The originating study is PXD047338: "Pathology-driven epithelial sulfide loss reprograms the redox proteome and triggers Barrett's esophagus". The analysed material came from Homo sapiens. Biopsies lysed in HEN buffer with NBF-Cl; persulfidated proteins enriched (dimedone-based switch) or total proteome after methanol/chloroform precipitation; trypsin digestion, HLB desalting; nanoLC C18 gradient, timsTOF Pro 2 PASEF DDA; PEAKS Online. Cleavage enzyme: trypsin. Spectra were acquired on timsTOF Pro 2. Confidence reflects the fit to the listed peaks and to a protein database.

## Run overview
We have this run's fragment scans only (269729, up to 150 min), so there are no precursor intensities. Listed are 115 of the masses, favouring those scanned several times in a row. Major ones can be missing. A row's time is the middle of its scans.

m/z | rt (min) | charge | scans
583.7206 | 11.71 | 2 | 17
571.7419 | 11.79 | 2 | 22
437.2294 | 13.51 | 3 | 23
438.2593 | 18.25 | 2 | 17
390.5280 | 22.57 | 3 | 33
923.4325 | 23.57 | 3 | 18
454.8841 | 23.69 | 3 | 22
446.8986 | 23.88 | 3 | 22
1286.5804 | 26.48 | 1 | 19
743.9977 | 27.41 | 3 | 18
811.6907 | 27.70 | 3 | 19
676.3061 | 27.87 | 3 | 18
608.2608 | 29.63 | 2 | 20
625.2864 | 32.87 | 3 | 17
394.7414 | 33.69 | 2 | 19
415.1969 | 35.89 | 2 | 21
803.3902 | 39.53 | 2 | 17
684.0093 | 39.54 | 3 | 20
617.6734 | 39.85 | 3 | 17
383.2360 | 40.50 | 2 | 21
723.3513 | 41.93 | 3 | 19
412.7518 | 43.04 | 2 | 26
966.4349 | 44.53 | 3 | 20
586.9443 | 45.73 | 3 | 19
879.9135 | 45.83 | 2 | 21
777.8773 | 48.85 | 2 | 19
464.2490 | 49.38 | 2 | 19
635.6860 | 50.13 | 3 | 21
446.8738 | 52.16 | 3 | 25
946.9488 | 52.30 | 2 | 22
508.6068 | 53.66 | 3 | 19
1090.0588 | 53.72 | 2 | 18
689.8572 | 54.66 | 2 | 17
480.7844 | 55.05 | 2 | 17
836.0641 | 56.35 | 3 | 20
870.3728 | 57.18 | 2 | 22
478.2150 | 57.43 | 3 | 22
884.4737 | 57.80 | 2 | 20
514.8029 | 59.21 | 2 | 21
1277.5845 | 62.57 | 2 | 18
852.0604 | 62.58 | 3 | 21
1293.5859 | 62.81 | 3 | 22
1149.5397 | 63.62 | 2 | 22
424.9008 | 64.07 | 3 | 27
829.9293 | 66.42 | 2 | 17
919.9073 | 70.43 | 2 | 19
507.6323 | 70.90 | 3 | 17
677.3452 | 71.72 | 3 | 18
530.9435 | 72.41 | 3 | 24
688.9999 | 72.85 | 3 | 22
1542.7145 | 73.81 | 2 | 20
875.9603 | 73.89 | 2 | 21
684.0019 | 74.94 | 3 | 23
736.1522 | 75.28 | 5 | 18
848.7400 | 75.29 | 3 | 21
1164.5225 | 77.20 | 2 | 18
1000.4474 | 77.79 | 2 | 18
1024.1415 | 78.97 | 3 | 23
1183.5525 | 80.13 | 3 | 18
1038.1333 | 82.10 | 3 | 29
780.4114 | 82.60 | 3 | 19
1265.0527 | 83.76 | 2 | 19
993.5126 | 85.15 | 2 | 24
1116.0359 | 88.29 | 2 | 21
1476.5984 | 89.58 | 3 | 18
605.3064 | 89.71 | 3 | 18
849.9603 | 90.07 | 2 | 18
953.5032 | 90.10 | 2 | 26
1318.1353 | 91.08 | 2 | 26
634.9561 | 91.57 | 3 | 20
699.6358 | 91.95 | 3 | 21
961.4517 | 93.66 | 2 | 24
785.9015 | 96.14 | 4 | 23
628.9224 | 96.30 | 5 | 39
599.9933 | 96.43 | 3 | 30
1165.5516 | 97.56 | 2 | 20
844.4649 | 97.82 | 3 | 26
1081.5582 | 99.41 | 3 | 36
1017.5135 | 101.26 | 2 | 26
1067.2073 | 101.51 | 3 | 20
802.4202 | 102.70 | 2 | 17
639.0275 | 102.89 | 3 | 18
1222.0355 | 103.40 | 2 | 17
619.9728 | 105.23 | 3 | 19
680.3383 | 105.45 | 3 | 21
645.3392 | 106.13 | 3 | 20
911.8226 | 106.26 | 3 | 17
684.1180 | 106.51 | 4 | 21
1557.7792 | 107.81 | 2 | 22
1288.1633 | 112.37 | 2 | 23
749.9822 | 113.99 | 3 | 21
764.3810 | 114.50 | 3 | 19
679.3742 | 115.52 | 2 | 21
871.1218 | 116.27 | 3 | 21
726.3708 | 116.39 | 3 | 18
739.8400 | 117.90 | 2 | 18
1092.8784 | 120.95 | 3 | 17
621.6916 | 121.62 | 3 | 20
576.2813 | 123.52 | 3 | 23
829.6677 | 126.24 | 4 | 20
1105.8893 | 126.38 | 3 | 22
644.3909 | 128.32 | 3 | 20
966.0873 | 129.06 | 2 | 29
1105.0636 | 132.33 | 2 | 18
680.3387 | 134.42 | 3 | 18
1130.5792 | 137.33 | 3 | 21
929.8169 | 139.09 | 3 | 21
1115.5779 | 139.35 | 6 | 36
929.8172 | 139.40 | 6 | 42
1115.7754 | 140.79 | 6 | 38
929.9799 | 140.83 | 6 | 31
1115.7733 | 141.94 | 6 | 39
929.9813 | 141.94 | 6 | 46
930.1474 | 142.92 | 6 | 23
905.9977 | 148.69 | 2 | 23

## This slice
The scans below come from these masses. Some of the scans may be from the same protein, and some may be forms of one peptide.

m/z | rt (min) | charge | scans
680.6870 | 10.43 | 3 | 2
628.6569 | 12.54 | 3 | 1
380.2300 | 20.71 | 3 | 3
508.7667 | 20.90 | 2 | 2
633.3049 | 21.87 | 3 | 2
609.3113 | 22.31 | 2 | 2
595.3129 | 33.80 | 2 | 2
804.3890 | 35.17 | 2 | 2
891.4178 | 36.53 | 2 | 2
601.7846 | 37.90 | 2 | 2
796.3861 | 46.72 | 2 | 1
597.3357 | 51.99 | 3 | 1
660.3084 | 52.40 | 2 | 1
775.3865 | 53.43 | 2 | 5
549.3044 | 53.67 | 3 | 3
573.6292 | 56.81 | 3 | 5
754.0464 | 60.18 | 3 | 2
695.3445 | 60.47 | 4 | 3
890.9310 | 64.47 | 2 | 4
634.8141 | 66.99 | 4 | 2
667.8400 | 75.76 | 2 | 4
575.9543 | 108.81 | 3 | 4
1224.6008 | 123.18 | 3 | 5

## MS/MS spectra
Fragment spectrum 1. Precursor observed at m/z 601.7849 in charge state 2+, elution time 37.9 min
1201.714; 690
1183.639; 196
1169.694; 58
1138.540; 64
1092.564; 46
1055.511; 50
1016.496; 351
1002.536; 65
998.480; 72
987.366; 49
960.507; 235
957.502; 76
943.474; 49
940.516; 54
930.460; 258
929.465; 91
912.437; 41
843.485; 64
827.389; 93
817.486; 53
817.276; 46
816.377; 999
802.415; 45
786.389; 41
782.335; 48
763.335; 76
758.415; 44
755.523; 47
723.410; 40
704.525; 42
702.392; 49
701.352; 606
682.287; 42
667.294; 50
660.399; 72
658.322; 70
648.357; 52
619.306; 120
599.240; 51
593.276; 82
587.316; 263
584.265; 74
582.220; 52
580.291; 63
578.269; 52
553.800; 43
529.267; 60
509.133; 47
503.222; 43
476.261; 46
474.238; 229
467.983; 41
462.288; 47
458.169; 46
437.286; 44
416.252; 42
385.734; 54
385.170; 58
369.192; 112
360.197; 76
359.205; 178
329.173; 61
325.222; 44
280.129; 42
Ions assigned: 359.205: y3, 474.238: y4, 587.316: y5, 593.276: p-NH3²⁺, 599.240: b6-NH3, 701.352: y6, 816.377: y7, 912.437: y8-NH3, 929.465: y8, 998.480: y9-H2O, 1016.496: y9
Assignment: GESLDNLDSPR
Probability correct: 99%

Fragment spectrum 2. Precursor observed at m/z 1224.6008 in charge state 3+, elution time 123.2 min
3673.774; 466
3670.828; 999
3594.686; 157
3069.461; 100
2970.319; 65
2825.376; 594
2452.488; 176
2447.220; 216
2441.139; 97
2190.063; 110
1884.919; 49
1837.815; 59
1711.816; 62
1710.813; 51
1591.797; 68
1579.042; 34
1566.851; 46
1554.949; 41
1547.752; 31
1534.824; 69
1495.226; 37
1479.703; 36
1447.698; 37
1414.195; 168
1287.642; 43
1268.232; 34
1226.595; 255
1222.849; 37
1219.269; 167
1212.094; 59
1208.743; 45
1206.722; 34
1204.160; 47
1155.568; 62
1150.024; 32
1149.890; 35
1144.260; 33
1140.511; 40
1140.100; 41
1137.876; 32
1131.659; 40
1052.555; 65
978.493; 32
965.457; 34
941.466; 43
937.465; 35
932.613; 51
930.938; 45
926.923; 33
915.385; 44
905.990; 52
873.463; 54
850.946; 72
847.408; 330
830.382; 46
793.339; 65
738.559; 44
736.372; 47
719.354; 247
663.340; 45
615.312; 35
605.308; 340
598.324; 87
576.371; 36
Ions assigned: 598.324: y11²⁺, 605.308: b5, 663.340: y6, 719.354: b6, 736.372: internal-PPWLNQ, 830.382: b7-NH3, 847.408: b7, 850.946: y15²⁺, 1212.094: y22²⁺, 2825.376: y26
Assignment: [-17.0265]-QPPWLNQPTGFYASSSVQDFSRPPPQLVSTSNR
Probability correct: 60%

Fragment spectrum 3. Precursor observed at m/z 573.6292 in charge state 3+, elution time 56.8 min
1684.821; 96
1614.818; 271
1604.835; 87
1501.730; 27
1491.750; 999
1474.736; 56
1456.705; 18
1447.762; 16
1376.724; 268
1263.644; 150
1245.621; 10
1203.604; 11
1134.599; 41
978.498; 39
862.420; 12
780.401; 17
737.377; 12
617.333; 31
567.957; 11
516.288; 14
Ions assigned: 516.288: y4, 567.957: p-NH3³⁺, 617.333: y5, 737.377: y12-H2O²⁺, 780.401: y6, 978.498: y8, 1134.599: y9, 1203.604: b10, 1245.621: y10-H2O, 1263.644: y10, 1376.724: y11, 1474.736: y12-NH3, 1491.750: y12, 1604.835: y13
Assignment: NLDIERPTYTNLNR
Probability correct: 99%

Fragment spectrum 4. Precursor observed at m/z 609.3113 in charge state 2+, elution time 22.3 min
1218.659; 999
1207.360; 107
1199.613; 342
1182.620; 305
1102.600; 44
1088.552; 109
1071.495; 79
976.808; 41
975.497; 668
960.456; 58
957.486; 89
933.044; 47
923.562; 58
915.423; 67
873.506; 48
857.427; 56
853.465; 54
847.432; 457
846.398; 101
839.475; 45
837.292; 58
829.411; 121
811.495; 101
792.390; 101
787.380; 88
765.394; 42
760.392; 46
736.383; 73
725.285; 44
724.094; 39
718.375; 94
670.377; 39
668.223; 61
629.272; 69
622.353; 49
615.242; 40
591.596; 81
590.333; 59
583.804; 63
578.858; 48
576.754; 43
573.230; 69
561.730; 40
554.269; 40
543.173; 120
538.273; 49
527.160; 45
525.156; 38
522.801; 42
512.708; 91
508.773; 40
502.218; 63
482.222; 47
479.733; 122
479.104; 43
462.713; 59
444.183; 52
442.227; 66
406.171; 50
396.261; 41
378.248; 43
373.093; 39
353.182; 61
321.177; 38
Ions assigned: 353.182: b3-H2O, 444.183: internal-QEW, 479.733: y7-NH3²⁺, 482.222: b4-H2O, 573.230: internal-EQEW, 590.333: y4, 718.375: y5, 829.411: y6-H2O, 847.432: y6, 957.486: y7-H2O, 975.497: y7, 1071.495: b8, 1088.552: y8
Assignment: ELQEQEWKK
Probability correct: 99%

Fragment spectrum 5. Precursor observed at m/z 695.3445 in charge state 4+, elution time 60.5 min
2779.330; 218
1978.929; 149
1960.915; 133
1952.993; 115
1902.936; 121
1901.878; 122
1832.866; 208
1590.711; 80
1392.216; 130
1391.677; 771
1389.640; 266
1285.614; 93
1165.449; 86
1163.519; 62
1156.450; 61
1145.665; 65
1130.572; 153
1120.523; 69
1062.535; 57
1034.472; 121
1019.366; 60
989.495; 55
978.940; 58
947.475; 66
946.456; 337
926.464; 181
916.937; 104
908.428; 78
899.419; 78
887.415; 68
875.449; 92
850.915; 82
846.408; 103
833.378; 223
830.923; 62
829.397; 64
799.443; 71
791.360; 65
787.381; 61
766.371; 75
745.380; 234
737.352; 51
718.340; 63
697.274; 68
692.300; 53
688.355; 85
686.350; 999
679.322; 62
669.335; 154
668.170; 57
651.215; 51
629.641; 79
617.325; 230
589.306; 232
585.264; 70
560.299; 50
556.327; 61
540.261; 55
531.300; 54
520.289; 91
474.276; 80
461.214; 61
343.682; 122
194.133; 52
Ions assigned: 343.682: y6²⁺, 589.306: y5, 669.335: y6-NH3, 686.350: y6, 799.443: y7, 833.378: b7, 908.428: b17-NH3²⁺, 916.937: b17²⁺, 946.456: b8, 1832.866: b17
Assignment: RPVDSYDIPKTEEASSGFLPGDRNK
Probability correct: 90%

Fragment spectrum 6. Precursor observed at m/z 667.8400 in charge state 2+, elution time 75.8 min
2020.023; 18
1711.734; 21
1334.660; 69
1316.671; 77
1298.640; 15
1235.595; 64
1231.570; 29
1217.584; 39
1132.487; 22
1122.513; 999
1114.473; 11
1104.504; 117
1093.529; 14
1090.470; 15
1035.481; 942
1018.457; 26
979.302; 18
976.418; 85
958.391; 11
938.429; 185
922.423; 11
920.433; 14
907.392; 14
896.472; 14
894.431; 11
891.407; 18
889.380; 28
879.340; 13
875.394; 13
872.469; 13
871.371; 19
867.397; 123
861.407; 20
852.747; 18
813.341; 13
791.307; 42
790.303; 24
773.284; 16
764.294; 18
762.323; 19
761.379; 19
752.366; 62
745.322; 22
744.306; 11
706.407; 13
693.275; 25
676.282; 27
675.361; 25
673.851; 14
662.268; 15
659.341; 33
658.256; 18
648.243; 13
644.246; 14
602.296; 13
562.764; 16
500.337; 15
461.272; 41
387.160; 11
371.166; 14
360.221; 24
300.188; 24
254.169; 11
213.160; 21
Ions assigned: 213.160: b2, 300.188: b3, 1018.457: y9-NH3, 1035.481: y9, 1104.504: y10-H2O, 1122.513: y10, 1217.584: y11-H2O, 1235.595: y11, 1334.660: p
Assignment: VLSTSENEISQK
Probability correct: 90%

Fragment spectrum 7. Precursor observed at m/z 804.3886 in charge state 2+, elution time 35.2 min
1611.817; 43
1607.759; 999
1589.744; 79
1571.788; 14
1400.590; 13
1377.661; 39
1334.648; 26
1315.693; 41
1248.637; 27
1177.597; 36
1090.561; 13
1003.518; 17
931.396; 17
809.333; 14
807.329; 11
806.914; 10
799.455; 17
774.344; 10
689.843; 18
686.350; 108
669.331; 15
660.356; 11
Ions assigned: 669.331: y6-NH3, 686.350: y6, 799.455: y7, 809.333: b8, 1003.518: y9, 1090.561: y10, 1177.597: y11, 1248.637: y12, 1377.661: y13, 1607.759: p
Assignment: TEEASSGFLPGDRNK
Probability correct: 99%

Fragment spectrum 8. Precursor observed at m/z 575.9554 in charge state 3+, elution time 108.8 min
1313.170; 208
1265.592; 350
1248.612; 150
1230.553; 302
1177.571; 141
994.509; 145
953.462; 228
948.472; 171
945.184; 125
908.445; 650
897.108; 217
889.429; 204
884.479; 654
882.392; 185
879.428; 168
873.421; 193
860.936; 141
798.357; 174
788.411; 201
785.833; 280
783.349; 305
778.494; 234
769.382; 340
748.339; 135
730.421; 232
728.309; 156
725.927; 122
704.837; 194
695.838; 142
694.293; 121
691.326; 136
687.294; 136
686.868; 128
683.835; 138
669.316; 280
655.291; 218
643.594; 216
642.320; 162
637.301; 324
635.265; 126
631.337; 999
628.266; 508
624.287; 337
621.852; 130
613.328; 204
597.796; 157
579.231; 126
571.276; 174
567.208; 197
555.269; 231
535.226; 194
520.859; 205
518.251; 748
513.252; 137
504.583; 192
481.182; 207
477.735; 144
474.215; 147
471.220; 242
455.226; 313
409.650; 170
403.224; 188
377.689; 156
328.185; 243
Ions assigned: 328.185: internal-VDL, 403.224: y3, 481.182: internal-VDLE[+23.9581], 518.251: y4, 597.796: y10²⁺, 613.328: y5-H2O, 631.337: y5, 695.838: y12-H2O²⁺, 704.837: y12²⁺, 769.382: y13-H2O²⁺, 798.357: b7, 1177.571: y10-NH3
Assignment: AVFVDLEPTVIDEVR with an aluminium ion in place of three protons (+23.958 Da); the site is not settled
Probability correct: 90%

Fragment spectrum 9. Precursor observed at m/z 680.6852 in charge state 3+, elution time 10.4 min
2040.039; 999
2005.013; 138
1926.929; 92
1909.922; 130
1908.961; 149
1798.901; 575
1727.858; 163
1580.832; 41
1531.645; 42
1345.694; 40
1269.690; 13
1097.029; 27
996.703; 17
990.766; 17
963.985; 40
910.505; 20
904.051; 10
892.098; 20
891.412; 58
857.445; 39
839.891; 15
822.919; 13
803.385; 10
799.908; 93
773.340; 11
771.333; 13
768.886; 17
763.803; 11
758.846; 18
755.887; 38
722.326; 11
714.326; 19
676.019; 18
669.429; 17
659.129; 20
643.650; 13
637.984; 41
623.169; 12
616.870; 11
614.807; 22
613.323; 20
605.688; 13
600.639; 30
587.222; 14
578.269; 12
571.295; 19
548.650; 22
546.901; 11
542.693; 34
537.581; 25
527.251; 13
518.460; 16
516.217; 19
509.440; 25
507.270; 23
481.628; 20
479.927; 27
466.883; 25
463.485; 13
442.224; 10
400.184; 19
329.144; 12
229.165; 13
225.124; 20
Ions assigned: 225.124: b2-NH3, 329.144: internal-QAE, 442.224: b4, 507.270: y8²⁺, 755.887: y12-NH3²⁺, 771.333: b7, 799.908: y13²⁺, 857.445: y7, 963.985: y16²⁺, 1269.690: y10, 1580.832: y13-H2O, 1727.858: y14, 1798.901: y15, 1908.961: y16-H2O, 1909.922: y16-NH3, 1926.929: y16, 2040.039: p
Assignment: LQAEAEEQKRPAEEQKR
Probability correct: 90%

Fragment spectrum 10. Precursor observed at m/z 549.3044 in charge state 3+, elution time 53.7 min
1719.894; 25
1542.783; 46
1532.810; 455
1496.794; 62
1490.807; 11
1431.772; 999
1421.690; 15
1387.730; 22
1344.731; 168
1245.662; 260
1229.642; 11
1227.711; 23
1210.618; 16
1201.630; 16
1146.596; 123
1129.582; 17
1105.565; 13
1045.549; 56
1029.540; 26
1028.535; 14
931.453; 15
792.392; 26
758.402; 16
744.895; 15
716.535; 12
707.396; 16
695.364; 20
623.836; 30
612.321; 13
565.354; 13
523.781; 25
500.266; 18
Ions assigned: 758.402: y14-NH3²⁺, 792.392: y7, 1045.549: y9, 1146.596: y10, 1245.662: y11, 1344.731: y12, 1431.772: y13, 1532.810: y14
Assignment: LTSVVTPRPFGSQTR
Probability correct: 99%

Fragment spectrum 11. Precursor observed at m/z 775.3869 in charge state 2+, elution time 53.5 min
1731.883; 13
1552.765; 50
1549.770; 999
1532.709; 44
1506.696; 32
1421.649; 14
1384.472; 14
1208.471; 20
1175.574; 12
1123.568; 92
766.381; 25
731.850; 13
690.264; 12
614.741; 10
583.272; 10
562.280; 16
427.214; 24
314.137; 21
Ions assigned: 314.137: b3, 427.214: b4, 562.280: y10²⁺, 766.381: p-H2O²⁺, 1123.568: y10, 1549.770: p
Assignment: PSEIPKEDSTTFAK
Probability correct: 55%

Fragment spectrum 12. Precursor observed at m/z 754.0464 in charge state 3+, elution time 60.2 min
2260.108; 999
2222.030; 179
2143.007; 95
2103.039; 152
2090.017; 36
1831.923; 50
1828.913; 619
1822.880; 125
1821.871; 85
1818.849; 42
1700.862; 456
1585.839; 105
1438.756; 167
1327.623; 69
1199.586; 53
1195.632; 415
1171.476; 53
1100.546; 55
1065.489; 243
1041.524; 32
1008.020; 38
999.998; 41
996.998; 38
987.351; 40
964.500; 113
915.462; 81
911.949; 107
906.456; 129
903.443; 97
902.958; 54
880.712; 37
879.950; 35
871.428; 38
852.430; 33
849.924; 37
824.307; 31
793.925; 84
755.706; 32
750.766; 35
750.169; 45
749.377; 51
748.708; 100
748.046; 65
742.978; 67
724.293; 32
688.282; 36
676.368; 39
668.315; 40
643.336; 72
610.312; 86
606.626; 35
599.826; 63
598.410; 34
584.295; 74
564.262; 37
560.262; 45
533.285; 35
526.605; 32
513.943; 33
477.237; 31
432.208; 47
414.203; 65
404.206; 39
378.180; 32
Ions assigned: 414.203: b5-H2O, 432.208: b5, 477.237: y4, 560.262: b6, 564.262: y5, 676.368: y12²⁺, 748.046: p-H2O³⁺, 906.456: y16-NH3²⁺, 964.500: y17²⁺, 1008.020: y18²⁺, 1065.489: b10, 1195.632: y11, 1438.756: y13, 1585.839: y14, 1700.862: y15, 1828.913: y16, 2260.108: p
Assignment: ASSSVQDFSRPPPQLVSTSNR
Probability correct: 90%

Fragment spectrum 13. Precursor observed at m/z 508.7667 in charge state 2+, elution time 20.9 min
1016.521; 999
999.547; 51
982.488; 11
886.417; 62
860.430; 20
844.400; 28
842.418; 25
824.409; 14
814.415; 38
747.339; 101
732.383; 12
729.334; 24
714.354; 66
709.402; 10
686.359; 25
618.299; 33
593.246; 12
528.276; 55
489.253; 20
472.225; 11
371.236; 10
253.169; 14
Ions assigned: 253.169: b2-NH3, 371.236: a3, 472.225: y3-NH3, 489.253: y3, 528.276: b4, 618.299: y4, 686.359: a5, 714.354: b5, 729.334: y5-H2O, 747.339: y5, 814.415: a6, 824.409: b6-H2O, 842.418: b6, 886.417: y6-NH3, 1016.521: p
Assignment: LREEWQR
Probability correct: 99%

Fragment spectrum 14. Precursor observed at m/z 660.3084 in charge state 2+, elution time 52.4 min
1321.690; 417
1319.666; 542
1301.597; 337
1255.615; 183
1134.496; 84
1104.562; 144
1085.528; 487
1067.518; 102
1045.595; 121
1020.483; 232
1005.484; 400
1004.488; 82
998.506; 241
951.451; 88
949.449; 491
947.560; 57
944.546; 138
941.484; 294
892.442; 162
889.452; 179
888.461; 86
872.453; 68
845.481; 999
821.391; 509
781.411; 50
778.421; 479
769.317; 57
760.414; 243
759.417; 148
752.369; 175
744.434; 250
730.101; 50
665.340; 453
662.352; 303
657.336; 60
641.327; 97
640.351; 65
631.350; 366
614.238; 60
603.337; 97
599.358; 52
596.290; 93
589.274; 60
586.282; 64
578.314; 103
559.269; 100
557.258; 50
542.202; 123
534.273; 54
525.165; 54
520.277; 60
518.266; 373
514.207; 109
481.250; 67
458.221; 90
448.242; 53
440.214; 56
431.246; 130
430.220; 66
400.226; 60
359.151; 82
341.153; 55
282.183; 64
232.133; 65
Ions assigned: 534.273: y10-H2O²⁺, 542.202: b5, 578.314: y5, 665.340: y6, 760.414: y7-H2O, 778.421: y7, 941.484: y8, 998.506: y9, 1067.518: y10-H2O, 1085.528: y10
Assignment: SM[+15.9949]SGYLSGFQAR
Probability correct: 99%

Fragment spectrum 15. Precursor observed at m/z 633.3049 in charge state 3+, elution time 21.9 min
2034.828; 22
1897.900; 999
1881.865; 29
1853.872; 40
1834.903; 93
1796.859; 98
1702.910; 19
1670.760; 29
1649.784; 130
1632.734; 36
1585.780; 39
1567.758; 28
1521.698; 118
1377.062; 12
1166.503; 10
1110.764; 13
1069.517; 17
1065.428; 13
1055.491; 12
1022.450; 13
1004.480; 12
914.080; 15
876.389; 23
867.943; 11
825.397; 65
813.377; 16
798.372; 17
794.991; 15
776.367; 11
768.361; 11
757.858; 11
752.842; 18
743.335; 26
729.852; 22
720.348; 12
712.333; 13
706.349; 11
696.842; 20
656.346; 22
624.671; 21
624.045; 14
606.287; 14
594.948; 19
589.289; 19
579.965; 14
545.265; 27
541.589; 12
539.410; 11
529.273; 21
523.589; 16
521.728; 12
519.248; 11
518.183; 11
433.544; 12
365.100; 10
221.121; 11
Ions assigned: 696.842: y11²⁺, 752.842: y12-NH3²⁺, 825.397: y13²⁺, 876.389: b14²⁺, 1004.480: y8, 1521.698: y12, 1632.734: y13-NH3, 1649.784: y13, 1796.859: y14, 1897.900: p
Assignment: TFKEM[+15.9949]LQDRESQNQK
Probability correct: 90%

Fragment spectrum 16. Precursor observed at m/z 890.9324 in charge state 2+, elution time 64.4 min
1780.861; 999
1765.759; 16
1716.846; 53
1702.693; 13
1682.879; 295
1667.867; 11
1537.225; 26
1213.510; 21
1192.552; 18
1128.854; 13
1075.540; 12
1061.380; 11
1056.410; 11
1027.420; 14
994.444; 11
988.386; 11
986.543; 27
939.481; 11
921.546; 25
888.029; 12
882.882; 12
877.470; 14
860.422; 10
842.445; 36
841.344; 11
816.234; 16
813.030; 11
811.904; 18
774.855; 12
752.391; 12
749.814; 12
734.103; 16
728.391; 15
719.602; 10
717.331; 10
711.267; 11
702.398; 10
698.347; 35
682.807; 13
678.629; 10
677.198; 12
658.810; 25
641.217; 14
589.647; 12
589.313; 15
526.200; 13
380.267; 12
Ions assigned: 589.313: y5, 698.347: b7-H2O, 702.398: y6, 811.904: y14²⁺, 1192.552: b11, 1780.861: p
Assignment: SASVNKEPVS[+79.9663]LPGIM[+15.9949]R
Probability correct: 20%
Close rivals: S[+79.9663]ASVNKEPVSLP[+15.9949]GIMR 15%; SAS[+79.9663]VNKEPVSLPGIM[+15.9949]R 10%; S[+79.9663]ASVNKEPVSLPGIM[+15.9949]R 5%
These differ only in where the modification sits.

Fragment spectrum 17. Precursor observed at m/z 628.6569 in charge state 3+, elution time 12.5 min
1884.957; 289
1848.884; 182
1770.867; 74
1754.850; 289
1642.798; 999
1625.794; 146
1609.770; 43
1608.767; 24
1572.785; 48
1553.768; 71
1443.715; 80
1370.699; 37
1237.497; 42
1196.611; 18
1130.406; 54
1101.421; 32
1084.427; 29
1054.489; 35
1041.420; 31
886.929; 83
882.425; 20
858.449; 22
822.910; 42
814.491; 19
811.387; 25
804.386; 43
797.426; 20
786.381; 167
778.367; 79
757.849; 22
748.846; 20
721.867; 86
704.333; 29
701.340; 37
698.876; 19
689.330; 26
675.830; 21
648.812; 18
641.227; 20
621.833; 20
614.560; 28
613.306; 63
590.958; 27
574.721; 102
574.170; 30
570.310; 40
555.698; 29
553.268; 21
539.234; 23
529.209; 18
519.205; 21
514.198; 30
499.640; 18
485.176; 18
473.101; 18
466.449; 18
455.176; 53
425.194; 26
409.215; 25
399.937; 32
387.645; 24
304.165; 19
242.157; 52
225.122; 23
Against scan 9, this peptide measures about 156.08 Da lighter. Moved by the same mass, divided by the ion's charge: scan 9's y13²⁺ to 721.867 (y12²⁺ here), y15 to 1642.798 (y14 here), y16 to 1770.867 (y15 here).
Ions assigned: 225.122: b2-NH3, 590.958: y15³⁺, 613.306: y10-NH3²⁺, 621.833: y10²⁺, 701.340: y6, 721.867: y12²⁺, 786.381: y13²⁺, 1553.768: y13-H2O, 1609.770: b14, 1625.794: y14-NH3, 1642.798: y14, 1770.867: y15
Assignment: LQAEAEEQKRPAEEQK
Probability correct: 90%

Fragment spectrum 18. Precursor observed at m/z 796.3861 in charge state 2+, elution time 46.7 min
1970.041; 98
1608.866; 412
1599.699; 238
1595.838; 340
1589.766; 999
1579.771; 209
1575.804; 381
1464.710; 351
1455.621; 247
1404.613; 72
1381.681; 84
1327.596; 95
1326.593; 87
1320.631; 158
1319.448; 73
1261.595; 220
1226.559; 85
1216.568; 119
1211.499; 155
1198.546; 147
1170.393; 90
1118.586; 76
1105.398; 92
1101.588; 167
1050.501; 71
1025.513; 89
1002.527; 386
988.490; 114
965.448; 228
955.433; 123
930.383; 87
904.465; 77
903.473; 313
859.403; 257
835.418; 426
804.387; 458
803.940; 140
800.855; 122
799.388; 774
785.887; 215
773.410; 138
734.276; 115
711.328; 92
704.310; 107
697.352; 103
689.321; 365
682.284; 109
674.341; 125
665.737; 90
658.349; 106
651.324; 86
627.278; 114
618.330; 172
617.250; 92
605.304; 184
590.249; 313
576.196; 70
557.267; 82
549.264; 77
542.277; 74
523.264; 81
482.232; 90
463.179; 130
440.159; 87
Ions assigned: 590.249: b5, 605.304: y6, 689.321: b6, 804.387: y8, 903.473: y9, 1002.527: y10, 1101.588: y11
Assignment: M[+15.9949]DDIVVVAQGSQASR
Probability correct: 90%

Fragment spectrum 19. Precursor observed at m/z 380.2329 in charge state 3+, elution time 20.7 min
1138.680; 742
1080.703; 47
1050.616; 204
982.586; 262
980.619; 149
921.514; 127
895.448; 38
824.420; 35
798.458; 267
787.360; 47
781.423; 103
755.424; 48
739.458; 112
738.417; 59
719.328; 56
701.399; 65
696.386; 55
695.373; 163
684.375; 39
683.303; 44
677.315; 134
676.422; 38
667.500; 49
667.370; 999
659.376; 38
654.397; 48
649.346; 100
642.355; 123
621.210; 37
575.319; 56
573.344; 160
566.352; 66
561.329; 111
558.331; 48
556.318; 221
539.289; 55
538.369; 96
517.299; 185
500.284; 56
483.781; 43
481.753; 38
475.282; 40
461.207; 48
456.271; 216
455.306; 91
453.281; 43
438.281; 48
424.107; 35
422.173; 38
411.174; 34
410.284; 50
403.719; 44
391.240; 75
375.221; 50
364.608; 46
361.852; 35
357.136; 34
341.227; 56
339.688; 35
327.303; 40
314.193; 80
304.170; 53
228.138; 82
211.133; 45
Ions assigned: 211.133: b4-NH3²⁺, 314.193: y2-NH3, 341.227: b3, 410.284: a4, 438.281: b4, 456.271: y7²⁺, 556.318: y4-NH3, 573.344: y4, 684.375: y5-NH3, 695.373: b6, 701.399: y5, 781.423: y6-NH3, 798.458: y6, 1050.616: y8-NH3, 1138.680: p
Assignment: ARLPQEIRR
Probability correct: 99%

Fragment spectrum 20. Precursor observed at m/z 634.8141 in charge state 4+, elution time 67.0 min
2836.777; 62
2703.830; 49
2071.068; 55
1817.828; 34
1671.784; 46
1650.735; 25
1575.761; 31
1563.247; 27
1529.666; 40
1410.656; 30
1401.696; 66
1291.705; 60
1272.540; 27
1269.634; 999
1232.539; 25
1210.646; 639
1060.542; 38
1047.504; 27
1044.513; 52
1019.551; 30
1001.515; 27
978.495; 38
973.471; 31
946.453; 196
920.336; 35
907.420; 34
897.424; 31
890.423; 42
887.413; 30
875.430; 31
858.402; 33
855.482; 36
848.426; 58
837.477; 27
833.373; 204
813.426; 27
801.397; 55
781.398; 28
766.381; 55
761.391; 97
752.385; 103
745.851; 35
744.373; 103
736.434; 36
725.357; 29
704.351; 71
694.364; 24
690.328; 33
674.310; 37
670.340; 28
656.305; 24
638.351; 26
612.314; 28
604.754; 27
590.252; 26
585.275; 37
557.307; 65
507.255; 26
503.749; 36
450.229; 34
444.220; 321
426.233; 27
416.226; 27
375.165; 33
Against scan 5, the neutral mass is about 242.12 Da lighter. Recurring here: scan 5's b7 and b8. Shifted by that mass: that scan's y6 to 444.220 (y4 here).
Ions assigned: 444.220: y4, 503.749: y10²⁺, 557.307: y5, 674.310: y13-H2O²⁺, 690.328: y19³⁺, 744.373: y7-NH3, 761.391: y7, 801.397: b14²⁺, 833.373: b7, 848.426: y8, 946.453: b8, 1401.696: b12, 1671.784: b15-NH3
Assignment: RPVDSYDIPKTEEASSGFLPGDR
Probability correct: 90%

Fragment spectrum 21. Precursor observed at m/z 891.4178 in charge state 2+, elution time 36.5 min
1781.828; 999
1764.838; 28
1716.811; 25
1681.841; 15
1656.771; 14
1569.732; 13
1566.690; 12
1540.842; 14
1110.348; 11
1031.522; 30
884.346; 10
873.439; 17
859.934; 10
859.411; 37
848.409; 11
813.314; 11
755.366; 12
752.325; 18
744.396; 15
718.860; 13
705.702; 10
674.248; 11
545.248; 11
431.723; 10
Ions assigned: 744.396: y6, 873.439: y7, 1031.522: y9, 1566.690: y14, 1781.828: p
Assignment: SKSM[+15.9949]SDVSAEDVQNLR
Probability correct: 80%

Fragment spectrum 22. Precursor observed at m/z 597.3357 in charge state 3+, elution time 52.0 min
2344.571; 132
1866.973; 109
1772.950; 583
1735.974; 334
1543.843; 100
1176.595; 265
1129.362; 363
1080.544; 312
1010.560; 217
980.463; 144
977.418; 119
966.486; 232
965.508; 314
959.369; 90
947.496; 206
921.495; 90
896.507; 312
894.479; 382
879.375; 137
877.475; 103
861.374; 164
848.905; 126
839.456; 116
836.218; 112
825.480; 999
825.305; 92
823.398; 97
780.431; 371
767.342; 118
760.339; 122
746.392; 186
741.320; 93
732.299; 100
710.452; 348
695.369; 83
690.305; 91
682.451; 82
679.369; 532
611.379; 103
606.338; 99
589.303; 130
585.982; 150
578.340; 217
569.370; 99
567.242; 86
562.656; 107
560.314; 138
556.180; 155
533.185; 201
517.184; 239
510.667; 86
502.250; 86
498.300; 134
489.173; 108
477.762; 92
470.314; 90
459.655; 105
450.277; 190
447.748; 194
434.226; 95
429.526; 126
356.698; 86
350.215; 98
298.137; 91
Ions assigned: 447.748: y7²⁺, 450.277: y3, 498.300: b4, 578.340: y4, 710.452: b6, 780.431: y6, 825.480: b7, 894.479: y7, 896.507: b8, 947.496: y8-H2O, 965.508: y8, 1010.560: b9, 1080.544: y9, 1176.595: y10-NH3
Assignment: LREVVLDANTTQFKR
Probability correct: 99%

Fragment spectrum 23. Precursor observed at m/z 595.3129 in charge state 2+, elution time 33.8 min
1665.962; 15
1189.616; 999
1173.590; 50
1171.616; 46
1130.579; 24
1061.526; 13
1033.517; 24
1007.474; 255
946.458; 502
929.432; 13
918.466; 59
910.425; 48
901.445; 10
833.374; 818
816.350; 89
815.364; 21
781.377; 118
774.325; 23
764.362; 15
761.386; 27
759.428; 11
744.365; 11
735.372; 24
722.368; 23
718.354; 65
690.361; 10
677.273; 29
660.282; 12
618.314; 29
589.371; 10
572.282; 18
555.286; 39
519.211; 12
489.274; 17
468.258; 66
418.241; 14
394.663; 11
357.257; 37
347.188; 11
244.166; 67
Ions assigned: 244.166: y2, 468.258: b4, 555.286: b5, 618.314: y5-NH3, 677.273: internal-PVDSYD, 718.354: b6, 722.368: y6, 815.364: b7-H2O, 816.350: b7-NH3, 833.374: b7, 918.466: a8, 929.432: b8-NH3, 946.458: b8, 1033.517: y9, 1189.616: p
Assignment: RPVDSYDIPK
Probability correct: 99%
Probable second peptide in the scan: LAPEYEAAATR, charge 2, m/z 596.30; its peaks: 418.241: y4, 489.274: y5, 781.377: y7, 910.425: y8, 1007.474: y9

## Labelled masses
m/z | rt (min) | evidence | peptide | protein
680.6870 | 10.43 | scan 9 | LQAEAEEQKRPAEEQKR | LMO7
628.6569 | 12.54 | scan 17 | LQAEAEEQKRPAEEQK | LMO7
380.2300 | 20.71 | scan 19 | ARLPQEIRR | PLCB3
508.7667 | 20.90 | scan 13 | LREEWQR | LMO7
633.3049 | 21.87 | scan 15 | TFKEM[+15.9949]LQDRESQNQK | LMO7
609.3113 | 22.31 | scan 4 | ELQEQEWKK | ITSN2
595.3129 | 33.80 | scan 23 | RPVDSYDIPK | LMO7
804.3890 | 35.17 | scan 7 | TEEASSGFLPGDRNK | LMO7
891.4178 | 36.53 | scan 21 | SKSM[+15.9949]SDVSAEDVQNLR (uncertain) | LMO7, if the peptide is right
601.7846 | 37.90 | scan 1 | GESLDNLDSPR | LMO7
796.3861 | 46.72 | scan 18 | M[+15.9949]DDIVVVAQGSQASR | BORCS5
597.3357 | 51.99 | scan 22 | LREVVLDANTTQFKR | PLCB3
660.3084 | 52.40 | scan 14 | SM[+15.9949]SGYLSGFQAR | ITSN2
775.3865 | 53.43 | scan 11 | PSEIPKEDSTTFAK (uncertain) | LMO7, if the peptide is right
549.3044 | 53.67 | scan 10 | LTSVVTPRPFGSQTR | LMO7
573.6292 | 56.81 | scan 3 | NLDIERPTYTNLNR | TUBA1A (or a close relative)
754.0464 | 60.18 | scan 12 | ASSSVQDFSRPPPQLVSTSNR | LMO7
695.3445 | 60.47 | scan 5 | RPVDSYDIPKTEEASSGFLPGDRNK | LMO7
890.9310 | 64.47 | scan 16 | SASVNKEPVS[+79.9663]LPGIM[+15.9949]R (only a guess) | LMO7, if the peptide is right
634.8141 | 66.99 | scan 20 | RPVDSYDIPKTEEASSGFLPGDR | LMO7
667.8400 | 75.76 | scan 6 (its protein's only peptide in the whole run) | VLSTSENEISQK | USP44 (rests on one peptide)
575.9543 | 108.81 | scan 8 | AVFVDLEPTVIDEVR plus an aluminium ion in place of three protons (+23.958 Da), site not determined | TUBA1A (or a close relative)
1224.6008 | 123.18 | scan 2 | [-17.0265]-QPPWLNQPTGFYASSSVQDFSRPPPQLVSTSNR (uncertain) | LMO7, if the peptide is right

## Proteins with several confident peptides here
- Scans 1, 5, 7, 9, 10, 12, 13, 15, 17, 20 and 23: 11 peptides of LIM domain only protein 7 (LMO7, Q8WWI1). These scans cover residues 780-794, 908-922, 1256-1262, 1363-1379, 1396-1420, 1508-1518 and 1536-1556 of its 1683 residues. Scans 2, 11, 16 and 21 may belong here too.
- Scans 3 and 8: 2 peptides of Tubulin alpha-1A chain (TUBA1A, Q71U36). These scans cover residues 65-79 and 216-229 of its 451 residues. Each could also come from a close relative.
- Scans 4 and 14: 2 peptides of Intersectin-2 (ITSN2, Q9NZM3). These scans cover residues 258-269 and 410-418 of its 1697 residues.
- Scans 19 and 22: 2 peptides of 1-phosphatidylinositol 4,5-bisphosphate phosphodiesterase beta-3 (PLCB3, Q01970). These scans cover residues 1068-1082 and 1181-1189 of its 1234 residues.